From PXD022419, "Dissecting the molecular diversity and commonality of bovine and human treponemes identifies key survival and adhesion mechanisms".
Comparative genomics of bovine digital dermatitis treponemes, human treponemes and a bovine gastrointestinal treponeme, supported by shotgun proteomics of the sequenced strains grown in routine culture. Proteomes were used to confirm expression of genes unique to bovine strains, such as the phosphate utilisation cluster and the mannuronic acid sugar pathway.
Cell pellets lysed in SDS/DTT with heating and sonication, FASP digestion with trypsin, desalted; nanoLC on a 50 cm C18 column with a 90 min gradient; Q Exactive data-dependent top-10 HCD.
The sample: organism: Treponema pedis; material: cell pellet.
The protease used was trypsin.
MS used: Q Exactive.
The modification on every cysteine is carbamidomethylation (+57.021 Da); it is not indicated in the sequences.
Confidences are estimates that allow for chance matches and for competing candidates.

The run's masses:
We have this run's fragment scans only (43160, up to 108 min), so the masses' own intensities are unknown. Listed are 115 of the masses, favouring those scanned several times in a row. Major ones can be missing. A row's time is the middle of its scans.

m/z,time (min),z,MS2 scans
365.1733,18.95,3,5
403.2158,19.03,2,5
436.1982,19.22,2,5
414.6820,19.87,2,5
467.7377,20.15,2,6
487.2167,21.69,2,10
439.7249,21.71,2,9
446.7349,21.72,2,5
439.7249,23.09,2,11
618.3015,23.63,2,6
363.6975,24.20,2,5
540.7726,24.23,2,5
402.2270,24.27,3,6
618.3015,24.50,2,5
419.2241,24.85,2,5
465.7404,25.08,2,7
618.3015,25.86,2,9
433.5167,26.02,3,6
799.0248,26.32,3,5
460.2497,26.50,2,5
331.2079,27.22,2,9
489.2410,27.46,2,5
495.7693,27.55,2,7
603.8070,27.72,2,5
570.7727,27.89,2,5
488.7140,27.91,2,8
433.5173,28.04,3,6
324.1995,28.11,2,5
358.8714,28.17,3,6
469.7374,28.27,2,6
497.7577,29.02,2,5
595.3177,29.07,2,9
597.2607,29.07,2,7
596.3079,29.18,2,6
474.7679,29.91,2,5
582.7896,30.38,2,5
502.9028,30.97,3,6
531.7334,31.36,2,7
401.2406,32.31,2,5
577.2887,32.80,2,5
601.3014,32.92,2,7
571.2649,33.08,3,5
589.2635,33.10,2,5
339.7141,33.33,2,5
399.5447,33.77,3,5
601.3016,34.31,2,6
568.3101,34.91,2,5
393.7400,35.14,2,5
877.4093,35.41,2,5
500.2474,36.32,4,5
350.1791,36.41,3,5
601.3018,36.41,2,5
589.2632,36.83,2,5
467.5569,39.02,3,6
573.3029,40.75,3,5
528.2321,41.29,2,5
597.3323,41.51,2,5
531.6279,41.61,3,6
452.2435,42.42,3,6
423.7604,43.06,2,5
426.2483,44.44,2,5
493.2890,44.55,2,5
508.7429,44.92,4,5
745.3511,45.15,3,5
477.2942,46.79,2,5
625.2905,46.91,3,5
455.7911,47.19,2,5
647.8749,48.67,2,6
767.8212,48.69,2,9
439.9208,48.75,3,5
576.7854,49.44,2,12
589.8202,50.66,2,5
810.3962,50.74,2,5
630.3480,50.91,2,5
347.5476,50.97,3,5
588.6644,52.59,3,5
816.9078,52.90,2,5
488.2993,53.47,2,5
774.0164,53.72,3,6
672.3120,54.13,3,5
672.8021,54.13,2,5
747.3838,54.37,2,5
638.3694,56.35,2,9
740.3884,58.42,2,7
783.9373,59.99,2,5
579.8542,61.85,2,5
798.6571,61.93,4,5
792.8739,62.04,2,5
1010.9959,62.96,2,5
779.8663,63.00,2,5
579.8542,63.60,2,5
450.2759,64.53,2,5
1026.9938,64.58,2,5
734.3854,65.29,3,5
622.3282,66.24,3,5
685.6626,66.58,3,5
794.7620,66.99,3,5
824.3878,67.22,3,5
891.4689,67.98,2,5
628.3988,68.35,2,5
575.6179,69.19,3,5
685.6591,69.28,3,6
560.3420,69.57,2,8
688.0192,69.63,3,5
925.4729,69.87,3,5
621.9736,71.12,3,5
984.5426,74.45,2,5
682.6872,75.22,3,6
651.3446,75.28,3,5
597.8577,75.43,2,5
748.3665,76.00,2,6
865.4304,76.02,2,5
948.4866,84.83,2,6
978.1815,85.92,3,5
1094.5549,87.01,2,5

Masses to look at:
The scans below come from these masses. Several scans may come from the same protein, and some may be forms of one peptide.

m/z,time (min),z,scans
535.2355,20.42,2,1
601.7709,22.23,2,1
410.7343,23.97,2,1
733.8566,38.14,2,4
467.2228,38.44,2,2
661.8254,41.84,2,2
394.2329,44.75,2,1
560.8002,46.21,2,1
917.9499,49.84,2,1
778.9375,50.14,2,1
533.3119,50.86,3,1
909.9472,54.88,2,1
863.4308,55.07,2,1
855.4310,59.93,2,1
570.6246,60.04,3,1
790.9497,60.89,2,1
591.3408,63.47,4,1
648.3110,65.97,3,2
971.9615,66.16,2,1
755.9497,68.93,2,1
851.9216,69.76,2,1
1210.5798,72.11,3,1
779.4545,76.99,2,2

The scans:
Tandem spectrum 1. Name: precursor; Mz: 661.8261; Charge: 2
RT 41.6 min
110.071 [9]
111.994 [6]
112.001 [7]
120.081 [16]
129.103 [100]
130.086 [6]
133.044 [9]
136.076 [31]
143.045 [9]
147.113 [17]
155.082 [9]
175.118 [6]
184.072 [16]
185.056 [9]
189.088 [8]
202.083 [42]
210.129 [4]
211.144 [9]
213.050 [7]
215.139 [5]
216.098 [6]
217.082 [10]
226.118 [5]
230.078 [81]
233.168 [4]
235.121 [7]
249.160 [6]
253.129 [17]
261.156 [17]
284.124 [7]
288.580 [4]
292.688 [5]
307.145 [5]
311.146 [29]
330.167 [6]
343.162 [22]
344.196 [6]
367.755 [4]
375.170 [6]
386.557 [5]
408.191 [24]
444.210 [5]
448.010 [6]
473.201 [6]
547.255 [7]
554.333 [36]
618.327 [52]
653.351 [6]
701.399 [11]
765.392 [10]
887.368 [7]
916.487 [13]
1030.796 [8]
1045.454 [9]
Assignments: 147.113 -> y1, 261.156 -> y2, 408.191 -> y3, 618.327 -> y5, 765.392 -> y6, 230.078 -> b2, 343.162 -> b3, 444.210 -> b4, 129.103 -> y1-H2O, 130.086 -> y1-NH3, 554.333 -> y5-CH4SO, 701.399 -> y6-CH4SO, 916.487 -> y8-CH4SO, 213.050 -> b2-NH3, 1045.454 -> b9-NH3, 202.083 -> a2, 330.167 -> internal DIT, 375.170 -> internal LM(ox)N, 120.081 -> imm F
Candidate: NDITNFPLM(ox)NK
Confidence in the match: 99%

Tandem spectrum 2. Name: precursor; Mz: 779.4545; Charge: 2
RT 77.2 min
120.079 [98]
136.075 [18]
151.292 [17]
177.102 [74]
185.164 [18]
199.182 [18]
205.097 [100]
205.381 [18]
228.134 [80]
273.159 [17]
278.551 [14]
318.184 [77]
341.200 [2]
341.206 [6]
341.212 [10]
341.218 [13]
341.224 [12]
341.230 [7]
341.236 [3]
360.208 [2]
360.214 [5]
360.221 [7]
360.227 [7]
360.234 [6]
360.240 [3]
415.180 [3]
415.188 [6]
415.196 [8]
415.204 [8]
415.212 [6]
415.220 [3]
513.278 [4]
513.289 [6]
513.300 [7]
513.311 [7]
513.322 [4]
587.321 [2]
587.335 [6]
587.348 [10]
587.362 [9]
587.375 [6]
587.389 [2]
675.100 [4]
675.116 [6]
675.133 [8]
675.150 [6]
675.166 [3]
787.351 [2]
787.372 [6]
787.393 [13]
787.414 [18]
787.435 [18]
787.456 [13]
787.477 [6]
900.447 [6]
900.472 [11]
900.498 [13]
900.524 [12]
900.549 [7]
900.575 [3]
Assignments: 360.227 -> y3, 587.348 -> y5, 787.435 -> y7, 900.524 -> y8, 205.097 -> b2, 318.184 -> b3, 177.102 -> a2, 228.134 -> internal LN, 341.218 -> internal LLN, 120.079 -> imm F
Candidate: GFLLNLIAENLNVK
Confidence in the match: 90%

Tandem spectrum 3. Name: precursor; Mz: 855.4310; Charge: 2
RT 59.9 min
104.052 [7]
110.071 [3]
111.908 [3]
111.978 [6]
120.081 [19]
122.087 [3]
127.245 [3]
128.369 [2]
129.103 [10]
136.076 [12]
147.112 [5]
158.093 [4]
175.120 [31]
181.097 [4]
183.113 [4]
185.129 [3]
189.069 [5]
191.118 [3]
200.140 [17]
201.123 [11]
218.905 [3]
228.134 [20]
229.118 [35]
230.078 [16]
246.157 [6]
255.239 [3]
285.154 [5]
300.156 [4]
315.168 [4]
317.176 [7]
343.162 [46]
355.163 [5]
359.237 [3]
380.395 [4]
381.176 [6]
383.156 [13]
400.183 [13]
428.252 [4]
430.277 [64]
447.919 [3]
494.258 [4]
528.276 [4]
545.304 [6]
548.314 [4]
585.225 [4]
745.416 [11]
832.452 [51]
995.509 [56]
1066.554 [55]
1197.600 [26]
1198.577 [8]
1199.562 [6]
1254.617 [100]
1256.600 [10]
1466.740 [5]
Assignments: 175.120 -> y1, 246.157 -> y2, 359.237 -> y3, 430.277 -> y4, 545.304 -> y5, 745.416 -> y7, 832.452 -> y8, 995.509 -> y9, 1066.554 -> y10, 1197.600 -> y11, 1254.617 -> y12, 229.118 -> b2, 343.162 -> b3, 158.093 -> y1-NH3, 528.276 -> y5-NH3, 201.123 -> a2, 315.168 -> a3, 185.129 -> internal AL, 189.069 -> internal GM, 200.140 -> internal NL-CO, 228.134 -> internal NL, 230.078 -> internal DN, 285.154 -> internal NLG, 300.156 -> internal IDA, 400.183 -> internal DNLG, 104.052 -> imm M, 136.076 -> imm Y
Candidate: IDNLGMAYSSIDALAR
Confidence in the match: 99%

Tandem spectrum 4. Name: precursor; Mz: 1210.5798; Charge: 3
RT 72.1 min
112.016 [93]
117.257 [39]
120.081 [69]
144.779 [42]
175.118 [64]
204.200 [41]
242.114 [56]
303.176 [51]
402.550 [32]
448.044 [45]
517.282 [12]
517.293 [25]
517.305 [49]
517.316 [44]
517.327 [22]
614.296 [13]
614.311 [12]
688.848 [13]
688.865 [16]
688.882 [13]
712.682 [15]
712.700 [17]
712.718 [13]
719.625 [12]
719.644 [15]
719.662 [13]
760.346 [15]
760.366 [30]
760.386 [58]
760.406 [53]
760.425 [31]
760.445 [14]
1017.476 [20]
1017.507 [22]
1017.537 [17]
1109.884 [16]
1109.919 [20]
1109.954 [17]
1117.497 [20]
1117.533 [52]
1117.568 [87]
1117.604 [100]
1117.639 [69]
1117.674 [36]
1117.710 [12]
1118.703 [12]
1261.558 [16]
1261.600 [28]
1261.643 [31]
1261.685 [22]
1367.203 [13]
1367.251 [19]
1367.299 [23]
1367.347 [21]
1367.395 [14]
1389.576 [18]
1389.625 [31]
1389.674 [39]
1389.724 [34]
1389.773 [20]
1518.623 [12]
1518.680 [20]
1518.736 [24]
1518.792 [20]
Assignments: 175.118 -> y1, 303.176 -> y2, 517.305 -> y4, 760.386 -> y6, 1117.604 -> y9, 1261.643 -> y11, 1389.724 -> y13, 614.311 -> y5-H2O, 242.114 -> b3-H2O, 120.081 -> imm F
Candidate: ASTFVQMAAVFDNEEVGSGTAQGAGSPFLQDTIQR
Confidence in the match: 60%

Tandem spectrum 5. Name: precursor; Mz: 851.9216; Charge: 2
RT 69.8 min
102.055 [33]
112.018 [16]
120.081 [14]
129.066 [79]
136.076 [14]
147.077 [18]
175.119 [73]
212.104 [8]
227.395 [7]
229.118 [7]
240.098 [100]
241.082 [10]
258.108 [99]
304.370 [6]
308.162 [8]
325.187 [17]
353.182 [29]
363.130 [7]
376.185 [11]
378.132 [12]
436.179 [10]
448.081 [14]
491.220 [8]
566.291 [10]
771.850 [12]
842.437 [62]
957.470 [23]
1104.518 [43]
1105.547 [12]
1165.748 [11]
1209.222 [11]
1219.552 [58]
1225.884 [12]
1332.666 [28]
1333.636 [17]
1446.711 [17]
Assignments: 175.119 -> y1, 566.291 -> y4, 842.437 -> y6, 957.470 -> y7, 1104.518 -> y8, 1219.552 -> y9, 1332.666 -> y10, 258.108 -> b2, 436.179 -> y3-NH3, 240.098 -> b2-H2O, 241.082 -> b2-NH3, 353.182 -> b3-H2O, 102.055 -> a1, 229.118 -> internal LD, 376.185 -> internal LDF, 120.081 -> imm F, 136.076 -> imm Y
Candidate: EQILDFDLYLYDR
Confidence in the match: 99%

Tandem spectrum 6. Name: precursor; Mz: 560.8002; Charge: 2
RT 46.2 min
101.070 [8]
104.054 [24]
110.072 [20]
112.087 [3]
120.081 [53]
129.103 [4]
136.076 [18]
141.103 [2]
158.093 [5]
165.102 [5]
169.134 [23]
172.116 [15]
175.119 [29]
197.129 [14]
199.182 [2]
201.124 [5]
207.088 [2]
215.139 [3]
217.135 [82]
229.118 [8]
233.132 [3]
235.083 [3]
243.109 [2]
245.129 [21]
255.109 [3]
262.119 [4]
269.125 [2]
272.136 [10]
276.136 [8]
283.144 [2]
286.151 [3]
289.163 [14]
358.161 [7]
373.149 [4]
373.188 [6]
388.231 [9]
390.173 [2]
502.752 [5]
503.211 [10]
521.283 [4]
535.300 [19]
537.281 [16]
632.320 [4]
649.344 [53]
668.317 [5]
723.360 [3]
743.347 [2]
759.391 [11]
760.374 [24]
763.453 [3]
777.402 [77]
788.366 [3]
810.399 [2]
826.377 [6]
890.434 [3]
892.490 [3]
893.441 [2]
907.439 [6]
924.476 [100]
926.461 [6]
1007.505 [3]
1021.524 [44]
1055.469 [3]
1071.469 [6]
Assignments: 175.119 -> y1, 289.163 -> y2, 388.231 -> y3, 535.300 -> y4, 649.344 -> y5, 777.402 -> y6, 924.476 -> y7, 1021.524 -> y8, 197.129 -> b2, 158.093 -> y1-NH3, 272.136 -> y2-NH3, 632.320 -> y5-NH3, 760.374 -> y6-NH3, 907.439 -> y7-NH3, 502.752 -> y8-NH3^2+, 169.134 -> a2, 217.135 -> internal PF-CO, 243.109 -> internal QN, 245.129 -> internal PF, 262.119 -> internal NF, 276.136 -> internal FQ, 373.188 -> internal PFQ, 101.070 -> imm Q, 112.087 -> imm R-NH3, 120.081 -> imm F
Candidate: VPFQNFVNR
Confidence in the match: 99%
Probably co-isolated: MIINHNM(ox)SAMFAQR (3+, m/z 560.60): 521.283 -> y4, 723.360 -> b6, 810.399 -> y7, 1071.469 -> y9

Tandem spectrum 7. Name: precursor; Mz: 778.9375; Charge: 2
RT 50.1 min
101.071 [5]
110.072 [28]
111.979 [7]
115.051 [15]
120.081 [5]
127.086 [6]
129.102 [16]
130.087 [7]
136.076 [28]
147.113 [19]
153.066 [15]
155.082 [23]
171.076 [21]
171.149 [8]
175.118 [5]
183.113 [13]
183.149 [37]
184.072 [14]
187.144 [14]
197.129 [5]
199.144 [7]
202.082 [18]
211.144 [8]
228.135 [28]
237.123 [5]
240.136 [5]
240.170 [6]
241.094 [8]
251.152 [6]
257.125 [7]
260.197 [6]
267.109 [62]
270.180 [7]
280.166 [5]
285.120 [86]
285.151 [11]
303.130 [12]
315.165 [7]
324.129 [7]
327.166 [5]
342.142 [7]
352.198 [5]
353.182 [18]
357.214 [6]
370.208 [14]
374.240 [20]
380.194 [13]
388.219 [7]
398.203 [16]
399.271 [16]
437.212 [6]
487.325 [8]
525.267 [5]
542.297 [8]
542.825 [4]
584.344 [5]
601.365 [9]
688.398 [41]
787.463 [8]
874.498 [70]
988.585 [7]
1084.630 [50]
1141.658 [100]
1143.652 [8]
Assignments: 147.113 -> y1, 260.197 -> y2, 374.240 -> y3, 487.325 -> y4, 601.365 -> y5, 688.398 -> y6, 787.463 -> y7, 874.498 -> y8, 1084.630 -> y10, 542.825 -> y10^2+, 1141.658 -> y11, 115.051 -> b2, 202.082 -> b3, 303.130 -> b4, 129.102 -> y1-H2O, 130.087 -> y1-NH3, 357.214 -> y3-NH3, 584.344 -> y5-NH3, 184.072 -> b3-H2O, 285.120 -> b4-H2O, 398.203 -> b5-H2O, 127.086 -> internal GP-CO, 155.082 -> internal GP, 183.149 -> internal PI-CO, 211.144 -> internal PI, 228.135 -> internal NL, 315.165 -> internal SNL
Candidate: GGSTIGPISVSNLNIK
Confidence in the match: 99%

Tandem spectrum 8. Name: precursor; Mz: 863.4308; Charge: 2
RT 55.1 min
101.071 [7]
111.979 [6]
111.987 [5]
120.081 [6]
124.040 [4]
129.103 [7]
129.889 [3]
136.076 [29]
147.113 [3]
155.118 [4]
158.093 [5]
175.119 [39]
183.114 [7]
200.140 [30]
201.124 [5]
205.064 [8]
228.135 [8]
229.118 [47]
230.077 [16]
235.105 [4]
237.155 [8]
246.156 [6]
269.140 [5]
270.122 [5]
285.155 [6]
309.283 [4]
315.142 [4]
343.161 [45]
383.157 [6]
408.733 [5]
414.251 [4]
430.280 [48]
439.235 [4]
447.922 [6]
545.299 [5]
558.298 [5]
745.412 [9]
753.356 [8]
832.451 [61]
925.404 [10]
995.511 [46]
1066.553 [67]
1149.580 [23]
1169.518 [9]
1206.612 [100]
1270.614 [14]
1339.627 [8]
Against scan 3, the neutral mass is about 16.00 Da heavier. Shared peaks include scan 3's y1, y2, y4, y5, y7, y8, y9 and y10. Moved by the same mass: that scan's y12 to 1270.614.
Assignments: 175.119 -> y1, 246.156 -> y2, 430.280 -> y4, 545.299 -> y5, 745.412 -> y7, 832.451 -> y8, 995.511 -> y9, 1066.553 -> y10, 1270.614 -> y12, 229.118 -> b2, 343.161 -> b3, 158.093 -> y1-NH3, 1206.612 -> y12-CH4SO, 201.124 -> a2, 200.140 -> internal NL-CO, 205.064 -> internal GM(ox), 228.135 -> internal NL, 230.077 -> internal DN, 285.155 -> internal NLG, 136.076 -> imm Y
Candidate: IDNLGM(ox)AYSSIDALAR
Confidence in the match: 99%
Probably co-isolated: QWAGIMIGDEAYAGSR (2+, m/z 862.91): 315.142 -> b2, 753.356 -> y7, 925.404 -> y9, 1169.518 -> y11, 1339.627 -> y13

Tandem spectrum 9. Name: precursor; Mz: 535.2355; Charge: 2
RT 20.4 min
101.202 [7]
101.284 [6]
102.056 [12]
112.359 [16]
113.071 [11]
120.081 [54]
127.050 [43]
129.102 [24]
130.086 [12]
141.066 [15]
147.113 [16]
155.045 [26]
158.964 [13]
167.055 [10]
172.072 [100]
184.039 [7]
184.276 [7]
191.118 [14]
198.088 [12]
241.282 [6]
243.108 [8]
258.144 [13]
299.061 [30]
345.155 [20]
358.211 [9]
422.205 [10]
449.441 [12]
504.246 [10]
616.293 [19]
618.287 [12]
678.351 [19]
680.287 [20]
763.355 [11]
Assignments: 147.113 -> y1, 422.205 -> y3, 680.287 -> y5, 172.072 -> b2, 243.108 -> b3, 129.102 -> y1-H2O, 130.086 -> y1-NH3, 258.144 -> y2-NH3, 616.293 -> y5-CH4SO, 763.355 -> y6-CH4SO, 155.045 -> b2-NH3, 102.056 -> imm E, 120.081 -> imm F
Candidate: GNAFEEM(ox)QK
Confidence in the match: 99%

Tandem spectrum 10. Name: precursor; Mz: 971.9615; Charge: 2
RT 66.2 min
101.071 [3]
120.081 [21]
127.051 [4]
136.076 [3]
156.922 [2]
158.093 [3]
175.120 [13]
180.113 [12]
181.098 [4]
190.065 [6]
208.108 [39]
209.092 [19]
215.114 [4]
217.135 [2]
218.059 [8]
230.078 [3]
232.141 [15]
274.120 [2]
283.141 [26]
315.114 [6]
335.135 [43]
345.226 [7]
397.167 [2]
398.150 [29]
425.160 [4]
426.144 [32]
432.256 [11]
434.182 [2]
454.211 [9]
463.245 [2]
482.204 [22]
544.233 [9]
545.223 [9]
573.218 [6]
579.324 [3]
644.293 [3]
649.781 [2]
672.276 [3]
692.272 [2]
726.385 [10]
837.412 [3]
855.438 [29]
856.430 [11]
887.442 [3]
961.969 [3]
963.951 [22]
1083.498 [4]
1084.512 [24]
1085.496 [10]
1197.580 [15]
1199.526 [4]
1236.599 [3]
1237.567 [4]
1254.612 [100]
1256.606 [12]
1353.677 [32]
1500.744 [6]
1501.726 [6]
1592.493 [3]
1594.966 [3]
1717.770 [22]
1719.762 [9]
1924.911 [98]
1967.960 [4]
Assignments: 175.120 -> y1, 232.141 -> y2, 345.226 -> y3, 432.256 -> y4, 579.324 -> y5, 726.385 -> y6, 855.438 -> y7, 1084.512 -> y9, 1197.580 -> y10, 1254.612 -> y11, 1353.677 -> y12, 1500.744 -> y13, 1717.770 -> y15, 283.141 -> b3, 158.093 -> y1-NH3, 215.114 -> y2-NH3, 837.412 -> y7-H2O, 1236.599 -> y11-H2O, 1237.567 -> y11-NH3, 208.108 -> b2-H2O, 209.092 -> b2-NH3, 425.160 -> b4-H2O, 426.144 -> b4-NH3, 573.218 -> b5-NH3, 672.276 -> b6-NH3, 1199.526 -> b11-H2O, 101.071 -> a1, 190.065 -> internal GC-CO, 218.059 -> internal GC, 230.078 -> internal ND, 315.114 -> internal PGC, 120.081 -> imm F
Candidate: QPGCFVGLNDEFFSIGR
Confidence in the match: 99%

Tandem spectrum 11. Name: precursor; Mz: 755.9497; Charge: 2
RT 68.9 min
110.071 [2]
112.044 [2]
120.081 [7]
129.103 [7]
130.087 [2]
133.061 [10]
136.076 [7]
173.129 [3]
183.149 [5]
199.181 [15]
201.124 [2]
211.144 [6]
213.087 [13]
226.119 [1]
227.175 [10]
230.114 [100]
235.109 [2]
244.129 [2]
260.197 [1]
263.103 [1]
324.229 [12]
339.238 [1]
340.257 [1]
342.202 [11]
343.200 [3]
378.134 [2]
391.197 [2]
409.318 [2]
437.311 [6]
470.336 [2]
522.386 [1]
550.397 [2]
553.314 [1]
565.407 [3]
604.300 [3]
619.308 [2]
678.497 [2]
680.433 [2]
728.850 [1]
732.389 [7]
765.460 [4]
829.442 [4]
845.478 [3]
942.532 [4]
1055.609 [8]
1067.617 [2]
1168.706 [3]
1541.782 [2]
Assignments: 133.061 -> y1, 230.114 -> y2, 343.200 -> y3, 227.175 -> b2, 342.202 -> b3, 604.300 -> b5, 732.389 -> b6, 829.442 -> b7, 942.532 -> b8, 1055.609 -> b9, 1168.706 -> b10, 213.087 -> y2-NH3, 199.181 -> a2, 183.149 -> internal PI-CO, 211.144 -> internal PI, 235.109 -> internal DF-CO, 244.129 -> internal DK, 263.103 -> internal DF, 324.229 -> internal PIL, 339.238 -> internal KPI, 340.257 -> internal ILI, 391.197 -> internal FDK, 437.311 -> internal PILI, 550.397 -> internal PILII, 120.081 -> imm F
Candidate: LIDFDKPILIIPN
Confidence in the match: 99%

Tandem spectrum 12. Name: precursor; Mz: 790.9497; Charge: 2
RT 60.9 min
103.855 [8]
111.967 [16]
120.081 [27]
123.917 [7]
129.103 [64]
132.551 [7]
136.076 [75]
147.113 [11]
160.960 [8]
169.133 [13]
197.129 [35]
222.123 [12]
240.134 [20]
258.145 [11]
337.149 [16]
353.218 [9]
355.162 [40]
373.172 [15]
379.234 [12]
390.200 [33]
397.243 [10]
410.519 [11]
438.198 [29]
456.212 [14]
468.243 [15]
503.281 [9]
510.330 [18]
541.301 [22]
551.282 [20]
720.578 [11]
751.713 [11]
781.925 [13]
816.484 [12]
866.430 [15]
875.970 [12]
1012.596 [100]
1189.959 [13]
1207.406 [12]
Assignments: 147.113 -> y1, 390.200 -> y3, 503.281 -> y4, 816.484 -> y7, 1012.596 -> y9, 240.134 -> b2, 355.162 -> b3, 456.212 -> b4, 129.103 -> y1-H2O, 258.145 -> y2-H2O, 373.172 -> y3-NH3, 222.123 -> b2-H2O, 337.149 -> b3-H2O, 438.198 -> b4-H2O, 551.282 -> b5-H2O, 169.133 -> internal PV-CO, 197.129 -> internal PV, 397.243 -> internal PVLS, 510.330 -> internal PVLSI
Candidate: (pyro)-QKDTLPVLSIINEK
Confidence in the match: 99%

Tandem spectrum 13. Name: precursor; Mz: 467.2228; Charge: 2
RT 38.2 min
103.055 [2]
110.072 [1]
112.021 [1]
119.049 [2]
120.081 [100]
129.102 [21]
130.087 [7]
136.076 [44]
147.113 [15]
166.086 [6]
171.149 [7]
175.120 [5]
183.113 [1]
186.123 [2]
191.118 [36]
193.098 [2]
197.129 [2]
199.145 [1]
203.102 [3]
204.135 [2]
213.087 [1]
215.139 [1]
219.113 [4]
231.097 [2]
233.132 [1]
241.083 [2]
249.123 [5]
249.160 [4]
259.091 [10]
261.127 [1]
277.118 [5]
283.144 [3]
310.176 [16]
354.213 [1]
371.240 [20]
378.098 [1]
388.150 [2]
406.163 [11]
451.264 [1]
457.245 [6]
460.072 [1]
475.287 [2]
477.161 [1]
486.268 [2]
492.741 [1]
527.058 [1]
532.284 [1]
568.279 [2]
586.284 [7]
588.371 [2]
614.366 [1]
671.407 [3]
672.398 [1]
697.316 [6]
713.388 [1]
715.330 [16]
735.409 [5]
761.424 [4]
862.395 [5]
Assignments: 147.113 -> y1, 310.176 -> y2, 457.245 -> y3, 586.284 -> y4, 715.330 -> y5, 862.395 -> y6, 219.113 -> b2, 129.102 -> y1-H2O, 130.087 -> y1-NH3, 568.279 -> y4-H2O, 697.316 -> y5-H2O, 191.118 -> a2, 231.097 -> internal EE-CO, 241.083 -> internal EE-H2O, 249.123 -> internal FE-CO, 259.091 -> internal EE, 277.118 -> internal FE, 388.150 -> internal FEE-H2O, 406.163 -> internal FEE, 120.081 -> imm F, 136.076 -> imm Y
Candidate: AFEEFYK
Confidence in the match: 99%

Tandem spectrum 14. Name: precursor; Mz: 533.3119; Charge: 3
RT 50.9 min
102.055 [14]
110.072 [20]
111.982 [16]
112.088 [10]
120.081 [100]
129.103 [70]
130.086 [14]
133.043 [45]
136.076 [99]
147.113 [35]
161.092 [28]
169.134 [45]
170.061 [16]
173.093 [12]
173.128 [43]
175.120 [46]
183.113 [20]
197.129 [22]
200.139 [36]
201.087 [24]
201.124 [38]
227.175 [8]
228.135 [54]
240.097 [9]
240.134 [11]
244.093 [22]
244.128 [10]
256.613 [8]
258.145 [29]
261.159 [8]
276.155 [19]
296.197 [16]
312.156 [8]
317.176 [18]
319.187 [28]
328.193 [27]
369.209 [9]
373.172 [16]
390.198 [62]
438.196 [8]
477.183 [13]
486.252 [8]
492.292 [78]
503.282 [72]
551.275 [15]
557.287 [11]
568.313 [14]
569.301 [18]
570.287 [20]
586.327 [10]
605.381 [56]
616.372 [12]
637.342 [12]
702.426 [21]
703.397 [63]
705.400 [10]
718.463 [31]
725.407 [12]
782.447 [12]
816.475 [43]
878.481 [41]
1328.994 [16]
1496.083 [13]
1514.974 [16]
Against scan 12, this peptide measures about 17.03 Da heavier. The peaks in common include that scan's y1, y3, y4 and y7.
Assignments: 147.113 -> y1, 276.155 -> y2, 390.198 -> y3, 503.282 -> y4, 616.372 -> y5, 703.397 -> y6, 816.475 -> y7, 586.327 -> b5, 782.447 -> b7, 129.103 -> y1-H2O, 130.086 -> y1-NH3, 258.145 -> y2-H2O, 373.172 -> y3-NH3, 486.252 -> y4-NH3, 240.134 -> b2-NH3, 568.313 -> b5-H2O, 569.301 -> b5-NH3, 102.055 -> imm E
Candidate: QKDTLPVLSIINEK
Confidence in the match: 99%

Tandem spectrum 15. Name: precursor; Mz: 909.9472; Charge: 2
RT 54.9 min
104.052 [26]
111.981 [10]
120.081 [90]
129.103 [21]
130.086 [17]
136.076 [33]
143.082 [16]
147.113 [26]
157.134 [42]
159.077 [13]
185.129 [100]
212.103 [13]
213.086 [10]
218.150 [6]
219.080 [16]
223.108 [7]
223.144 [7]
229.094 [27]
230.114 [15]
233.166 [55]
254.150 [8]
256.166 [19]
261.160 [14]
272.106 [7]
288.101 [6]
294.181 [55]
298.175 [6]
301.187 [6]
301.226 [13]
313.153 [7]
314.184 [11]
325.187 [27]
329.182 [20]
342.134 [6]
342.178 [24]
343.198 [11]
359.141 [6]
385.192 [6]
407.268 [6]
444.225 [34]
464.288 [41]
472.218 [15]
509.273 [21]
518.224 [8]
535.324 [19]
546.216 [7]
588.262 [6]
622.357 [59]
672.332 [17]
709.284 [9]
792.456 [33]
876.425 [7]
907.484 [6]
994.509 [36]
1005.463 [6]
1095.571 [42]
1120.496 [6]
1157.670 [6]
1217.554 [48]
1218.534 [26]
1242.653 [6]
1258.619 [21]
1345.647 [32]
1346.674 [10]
Assignments: 147.113 -> y1, 294.181 -> y2, 407.268 -> y3, 464.288 -> y4, 535.324 -> y5, 622.357 -> y6, 792.456 -> y8, 907.484 -> y9, 994.509 -> y10, 1095.571 -> y11, 1258.619 -> y12, 1345.647 -> y13, 185.129 -> b2, 256.166 -> b3, 343.198 -> b4, 129.103 -> y1-H2O, 130.086 -> y1-NH3, 325.187 -> b4-H2O, 157.134 -> a2, 143.082 -> internal AA, 159.077 -> internal AS, 212.103 -> internal AAS-H2O, 219.080 -> internal SM, 230.114 -> internal AAS, 233.166 -> internal IF-CO, 261.160 -> internal IF, 329.182 -> internal GISA, 104.052 -> imm M, 120.081 -> imm F, 136.076 -> imm Y
Candidate: LAASMSYTSDGISAGIFK
Confidence in the match: 90%

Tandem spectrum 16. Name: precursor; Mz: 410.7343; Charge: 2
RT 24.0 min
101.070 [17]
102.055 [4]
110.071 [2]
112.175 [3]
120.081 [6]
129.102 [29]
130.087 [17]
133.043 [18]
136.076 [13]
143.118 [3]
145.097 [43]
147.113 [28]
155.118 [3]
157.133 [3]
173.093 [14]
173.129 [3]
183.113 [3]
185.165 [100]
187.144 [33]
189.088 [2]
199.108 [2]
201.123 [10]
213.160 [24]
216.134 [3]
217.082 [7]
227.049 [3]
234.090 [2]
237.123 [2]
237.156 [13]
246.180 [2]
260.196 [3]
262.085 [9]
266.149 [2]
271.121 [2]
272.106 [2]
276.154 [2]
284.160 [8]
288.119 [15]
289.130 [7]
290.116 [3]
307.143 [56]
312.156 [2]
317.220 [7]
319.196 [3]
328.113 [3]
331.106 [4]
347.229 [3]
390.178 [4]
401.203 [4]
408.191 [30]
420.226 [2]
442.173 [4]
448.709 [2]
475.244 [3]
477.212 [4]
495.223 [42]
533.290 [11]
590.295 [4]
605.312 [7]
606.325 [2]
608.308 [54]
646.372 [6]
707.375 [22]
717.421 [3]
Assignments: 147.113 -> y1, 307.143 -> y2, 408.191 -> y3, 495.223 -> y4, 608.308 -> y5, 707.375 -> y6, 213.160 -> b2, 129.102 -> y1-H2O, 130.087 -> y1-NH3, 289.130 -> y2-H2O, 290.116 -> y2-NH3, 390.178 -> y3-H2O, 477.212 -> y4-H2O, 590.295 -> y5-H2O, 185.165 -> a2, 173.129 -> internal LS-CO, 183.113 -> internal LS-H2O, 189.088 -> internal ST, 201.123 -> internal LS, 234.090 -> internal TC-CO, 262.085 -> internal TC, 133.043 -> imm C(cam)
Candidate: IVLSTCK
Confidence in the match: 99%

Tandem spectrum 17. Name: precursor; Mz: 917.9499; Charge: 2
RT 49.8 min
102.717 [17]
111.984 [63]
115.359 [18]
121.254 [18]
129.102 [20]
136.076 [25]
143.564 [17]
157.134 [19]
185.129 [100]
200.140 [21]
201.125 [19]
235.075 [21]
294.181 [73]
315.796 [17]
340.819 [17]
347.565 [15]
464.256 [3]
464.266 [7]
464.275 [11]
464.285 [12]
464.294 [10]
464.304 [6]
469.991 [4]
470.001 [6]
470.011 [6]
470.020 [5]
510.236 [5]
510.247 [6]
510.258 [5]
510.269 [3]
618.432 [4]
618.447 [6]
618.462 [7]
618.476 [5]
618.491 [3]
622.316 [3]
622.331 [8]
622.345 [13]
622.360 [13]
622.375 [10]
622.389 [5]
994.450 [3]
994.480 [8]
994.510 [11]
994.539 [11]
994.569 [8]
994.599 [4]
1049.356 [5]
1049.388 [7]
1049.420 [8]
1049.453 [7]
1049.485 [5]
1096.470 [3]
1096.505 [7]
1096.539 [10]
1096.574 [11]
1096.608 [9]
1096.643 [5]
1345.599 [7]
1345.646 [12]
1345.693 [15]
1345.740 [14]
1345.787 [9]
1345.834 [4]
Compared with scan 15, this peptide measures about 16.01 Da heavier. The peaks in common include that scan's b2, y2, y4, y6, y10 and y13.
Assignments: 294.181 -> y2, 464.285 -> y4, 622.360 -> y6, 994.510 -> y10, 1345.646 -> y13, 185.129 -> b2, 129.102 -> y1-H2O, 157.134 -> a2, 136.076 -> imm Y
Candidate: LAASM(ox)SYTSDGISAGIFK
Confidence in the match: 90%

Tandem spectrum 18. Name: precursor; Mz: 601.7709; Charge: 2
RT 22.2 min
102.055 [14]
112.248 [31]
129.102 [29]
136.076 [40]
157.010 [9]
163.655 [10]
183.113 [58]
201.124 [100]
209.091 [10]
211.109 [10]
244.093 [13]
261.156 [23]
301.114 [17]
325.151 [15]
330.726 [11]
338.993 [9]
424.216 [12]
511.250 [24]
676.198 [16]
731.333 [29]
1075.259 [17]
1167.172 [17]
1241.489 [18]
Assignments: 261.156 -> y2, 424.216 -> y3, 511.250 -> y4, 731.333 -> y6, 129.102 -> y1-H2O, 211.109 -> b2-H2O, 325.151 -> b3-H2O, 102.055 -> a1, 201.124 -> a2, 244.093 -> internal NE, 301.114 -> internal NEG, 136.076 -> imm Y
Candidate: EVNEGYSYNK
Confidence in the match: 90%

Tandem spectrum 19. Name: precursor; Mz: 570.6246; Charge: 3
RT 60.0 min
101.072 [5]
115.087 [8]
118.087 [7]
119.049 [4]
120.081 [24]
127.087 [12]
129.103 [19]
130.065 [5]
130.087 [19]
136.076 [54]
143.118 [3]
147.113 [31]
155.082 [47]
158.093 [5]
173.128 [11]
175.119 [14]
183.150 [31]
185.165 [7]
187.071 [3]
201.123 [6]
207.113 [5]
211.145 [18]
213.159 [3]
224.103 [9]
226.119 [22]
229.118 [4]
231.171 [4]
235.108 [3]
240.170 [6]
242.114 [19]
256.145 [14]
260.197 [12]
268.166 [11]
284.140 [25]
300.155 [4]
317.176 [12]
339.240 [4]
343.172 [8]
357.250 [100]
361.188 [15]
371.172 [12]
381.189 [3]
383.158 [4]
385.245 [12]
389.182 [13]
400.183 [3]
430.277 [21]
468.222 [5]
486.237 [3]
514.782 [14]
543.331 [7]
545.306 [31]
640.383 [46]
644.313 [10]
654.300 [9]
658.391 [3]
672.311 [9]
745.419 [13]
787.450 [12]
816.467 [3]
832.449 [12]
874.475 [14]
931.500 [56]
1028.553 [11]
Same neutral mass as scan 3, in a different charge state and at about the same time. The peaks in common include that scan's b2, y1, y4, y5, y7 and y8.
Assignments: 175.119 -> y1, 430.277 -> y4, 545.306 -> y5, 658.391 -> y6, 745.419 -> y7, 832.449 -> y8, 229.118 -> b2, 644.313 -> b6, 158.093 -> y1-NH3, 640.383 -> y6-H2O, 201.123 -> a2, 300.155 -> internal IDA, 400.183 -> internal DNLG, 136.076 -> imm Y
Candidate: IDNLGMAYSSIDALAR
Confidence in the match: 98%
Probably co-isolated: LPGSFPWPLK (2+, m/z 571.33): 147.113 -> y1, 211.145 -> b2, 260.197 -> y2, 268.166 -> b3, 357.250 -> y3, 543.331 -> y4, 787.450 -> y6, 931.500 -> y8, 1028.553 -> y9

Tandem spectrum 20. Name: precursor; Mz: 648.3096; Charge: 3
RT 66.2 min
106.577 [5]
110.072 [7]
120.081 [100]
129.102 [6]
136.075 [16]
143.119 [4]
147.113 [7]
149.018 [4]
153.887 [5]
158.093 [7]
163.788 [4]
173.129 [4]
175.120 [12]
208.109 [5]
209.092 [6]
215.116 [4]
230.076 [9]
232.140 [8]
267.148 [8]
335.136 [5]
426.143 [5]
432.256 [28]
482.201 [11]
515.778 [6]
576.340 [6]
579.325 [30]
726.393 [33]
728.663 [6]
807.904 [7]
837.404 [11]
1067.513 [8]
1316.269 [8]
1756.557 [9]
The same neutral mass as scan 10, in a different charge state and at about the same time. Shared peaks include scan 10's y1, y2, y4, y5 and y6.
Assignments: 175.120 -> y1, 232.140 -> y2, 432.256 -> y4, 579.325 -> y5, 726.393 -> y6, 158.093 -> y1-NH3, 215.116 -> y2-NH3, 208.109 -> b2-H2O, 209.092 -> b2-NH3, 426.143 -> b4-NH3, 230.076 -> internal ND, 120.081 -> imm F
Candidate: QPGCFVGLNDEFFSIGR
Confidence in the match: 90%

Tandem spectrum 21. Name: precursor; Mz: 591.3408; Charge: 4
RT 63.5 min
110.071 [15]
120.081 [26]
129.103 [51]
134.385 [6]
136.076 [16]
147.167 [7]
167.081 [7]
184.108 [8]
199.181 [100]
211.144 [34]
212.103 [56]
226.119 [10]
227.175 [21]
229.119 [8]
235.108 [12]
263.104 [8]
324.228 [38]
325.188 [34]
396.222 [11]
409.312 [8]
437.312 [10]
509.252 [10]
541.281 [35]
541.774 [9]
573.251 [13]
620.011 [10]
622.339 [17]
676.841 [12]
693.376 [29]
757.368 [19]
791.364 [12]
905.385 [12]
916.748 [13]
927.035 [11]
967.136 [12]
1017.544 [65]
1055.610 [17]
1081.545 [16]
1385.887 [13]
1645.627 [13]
Compared with scan 11, this peptide measures about 851.45 Da heavier. Shared peaks include that scan's b2 and b9. Moved by the same mass: that scan's y2 to 1081.545 (y9 here).
Assignments: 573.251 -> y4, 757.368 -> y6, 1081.545 -> y9, 541.281 -> y9^2+, 227.175 -> b2, 1055.610 -> b9, 509.252 -> y4-CH4SO, 622.339 -> y5-CH4SO, 693.376 -> y6-CH4SO, 199.181 -> a2, 324.228 -> internal PIL, 396.222 -> internal PNLA, 437.312 -> internal PILI, 110.071 -> imm H, 120.081 -> imm F
Candidate: LIDFDKPILIIPNLAIHM(ox)NR
Confidence in the match: 90%

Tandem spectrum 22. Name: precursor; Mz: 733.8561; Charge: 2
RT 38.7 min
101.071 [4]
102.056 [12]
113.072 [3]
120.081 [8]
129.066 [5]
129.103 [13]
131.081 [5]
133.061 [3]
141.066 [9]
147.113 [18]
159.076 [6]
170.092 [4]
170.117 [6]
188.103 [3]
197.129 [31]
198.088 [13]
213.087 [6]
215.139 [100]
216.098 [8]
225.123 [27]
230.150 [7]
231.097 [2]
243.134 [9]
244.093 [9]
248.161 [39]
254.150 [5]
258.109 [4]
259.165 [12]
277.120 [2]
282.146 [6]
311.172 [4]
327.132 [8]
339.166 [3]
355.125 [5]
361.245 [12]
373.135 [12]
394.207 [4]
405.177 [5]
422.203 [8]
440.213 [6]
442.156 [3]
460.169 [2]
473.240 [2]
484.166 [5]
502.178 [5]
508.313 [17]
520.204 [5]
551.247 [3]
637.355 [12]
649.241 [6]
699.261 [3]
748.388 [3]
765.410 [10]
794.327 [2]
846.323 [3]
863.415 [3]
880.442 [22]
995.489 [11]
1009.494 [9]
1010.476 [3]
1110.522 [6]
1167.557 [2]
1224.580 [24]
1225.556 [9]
Assignments: 147.113 -> y1, 248.161 -> y2, 361.245 -> y3, 508.313 -> y4, 637.355 -> y5, 765.410 -> y6, 880.442 -> y7, 1009.494 -> y8, 1110.522 -> y9, 1167.557 -> y10, 1224.580 -> y11, 243.134 -> b2, 129.103 -> y1-H2O, 230.150 -> y2-H2O, 748.388 -> y6-NH3, 863.415 -> y7-NH3, 225.123 -> b2-H2O, 282.146 -> b3-H2O, 339.166 -> b4-H2O, 440.213 -> b5-H2O, 102.056 -> a1, 215.139 -> a2, 131.081 -> internal GT-CO, 141.066 -> internal GT-H2O, 159.076 -> internal GT, 198.088 -> internal GGT-H2O, 213.087 -> internal TE-H2O, 216.098 -> internal GGT, 231.097 -> internal TE, 244.093 -> internal DQ, 258.109 -> internal QE, 277.120 -> internal EF, 355.125 -> internal EDQ-H2O, 373.135 -> internal EDQ, 405.177 -> internal QEF, 502.178 -> internal EDQE, 520.204 -> internal DQEF, 101.071 -> imm Q, 120.081 -> imm F
Candidate: ELGGTEDQEFITK
Confidence in the match: 99%

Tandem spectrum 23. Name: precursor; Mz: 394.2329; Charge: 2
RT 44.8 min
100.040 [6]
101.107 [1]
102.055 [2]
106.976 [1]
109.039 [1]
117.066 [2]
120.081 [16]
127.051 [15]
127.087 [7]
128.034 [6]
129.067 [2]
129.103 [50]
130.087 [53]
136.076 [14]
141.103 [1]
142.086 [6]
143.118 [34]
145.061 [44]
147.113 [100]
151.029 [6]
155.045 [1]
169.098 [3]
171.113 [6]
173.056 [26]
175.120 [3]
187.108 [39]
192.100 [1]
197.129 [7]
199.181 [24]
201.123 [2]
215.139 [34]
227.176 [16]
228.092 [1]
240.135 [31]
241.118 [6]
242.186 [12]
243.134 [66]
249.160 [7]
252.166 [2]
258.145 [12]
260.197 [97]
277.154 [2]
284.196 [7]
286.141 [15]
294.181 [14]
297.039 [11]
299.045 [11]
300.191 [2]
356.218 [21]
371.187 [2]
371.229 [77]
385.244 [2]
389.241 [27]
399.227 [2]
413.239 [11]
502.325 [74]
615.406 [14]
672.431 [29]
Assignments: 147.113 -> y1, 389.241 -> y3, 502.325 -> y4, 615.406 -> y5, 672.431 -> y6, 173.056 -> b2, 286.141 -> b3, 399.227 -> b4, 129.103 -> y1-H2O, 130.087 -> y1-NH3, 371.229 -> y3-H2O, 155.045 -> b2-H2O, 145.061 -> a2, 258.145 -> a3, 143.118 -> internal GL-CO, 171.113 -> internal GL, 199.181 -> internal LI-CO, 215.139 -> internal IE-CO, 227.176 -> internal LI, 243.134 -> internal IE, 284.196 -> internal GLI, 356.218 -> internal IIE, 101.107 -> imm K, 102.055 -> imm E
Candidate: DGLIIEK
Confidence in the match: 90%
Alternatives: DGLIEIK (prob. 5%)

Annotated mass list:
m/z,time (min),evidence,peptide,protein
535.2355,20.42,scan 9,GNAFEEM(ox)QK,M18 family aminopeptidase (S6A870)
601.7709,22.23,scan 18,EVNEGYSYNK,M18 family aminopeptidase (S6A870)
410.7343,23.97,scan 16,IVLSTCK,M18 family aminopeptidase (S6A870)
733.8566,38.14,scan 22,ELGGTEDQEFITK,M18 family aminopeptidase (S6A870)
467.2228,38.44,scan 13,AFEEFYK,M18 family aminopeptidase (S6A870)
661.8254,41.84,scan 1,NDITNFPLM(ox)NK,M18 family aminopeptidase (S6A870)
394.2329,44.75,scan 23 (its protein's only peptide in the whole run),DGLIIEK,D-methionine transport system substrate-binding protein (A0A1H9EEA6) (rests on one peptide)
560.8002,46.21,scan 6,VPFQNFVNR,M18 family aminopeptidase (S6A870)
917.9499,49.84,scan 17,LAASM(ox)SYTSDGISAGIFK,M18 family aminopeptidase (S6A870)
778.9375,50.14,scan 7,GGSTIGPISVSNLNIK,M18 family aminopeptidase (S6A870)
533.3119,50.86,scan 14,QKDTLPVLSIINEK,M18 family aminopeptidase (S6A870)
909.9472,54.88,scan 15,LAASMSYTSDGISAGIFK,M18 family aminopeptidase (S6A870)
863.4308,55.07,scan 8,IDNLGM(ox)AYSSIDALAR,M18 family aminopeptidase (S6A870)
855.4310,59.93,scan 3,IDNLGMAYSSIDALAR,M18 family aminopeptidase (S6A870)
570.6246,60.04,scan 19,IDNLGMAYSSIDALAR,M18 family aminopeptidase (S6A870)
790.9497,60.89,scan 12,(pyro)-QKDTLPVLSIINEK,M18 family aminopeptidase (S6A870)
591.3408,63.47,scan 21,LIDFDKPILIIPNLAIHM(ox)NR,M18 family aminopeptidase (S6A870)
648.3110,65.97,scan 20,QPGCFVGLNDEFFSIGR,M18 family aminopeptidase (S6A870)
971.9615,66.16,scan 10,QPGCFVGLNDEFFSIGR,M18 family aminopeptidase (S6A870)
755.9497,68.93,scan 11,LIDFDKPILIIPN,M18 family aminopeptidase (S6A870)
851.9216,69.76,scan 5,EQILDFDLYLYDR,M18 family aminopeptidase (S6A870)
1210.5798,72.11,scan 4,ASTFVQMAAVFDNEEVGSGTAQGAGSPFLQDTIQR (uncertain),"M18 family aminopeptidase (S6A870), if the peptide is right"
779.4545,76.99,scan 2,GFLLNLIAENLNVK,M18 family aminopeptidase (S6A870)

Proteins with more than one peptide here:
- Scans 1, 2, 3, 5, 6, 7, 8, 9, 10, 11, 12, 13, 14, 15, 16, 17, 18, 19, 20, 21 and 22: 16 peptides of M18 family aminopeptidase (TPE_0818, S6A870, Treponema pedis). These scans cover residues 143-186, 191-204, 206-251, 289-304, 328-338, 344-361, 369-377, 382-397 and 413-432 of its 432 residues. Scan 4 may belong here too.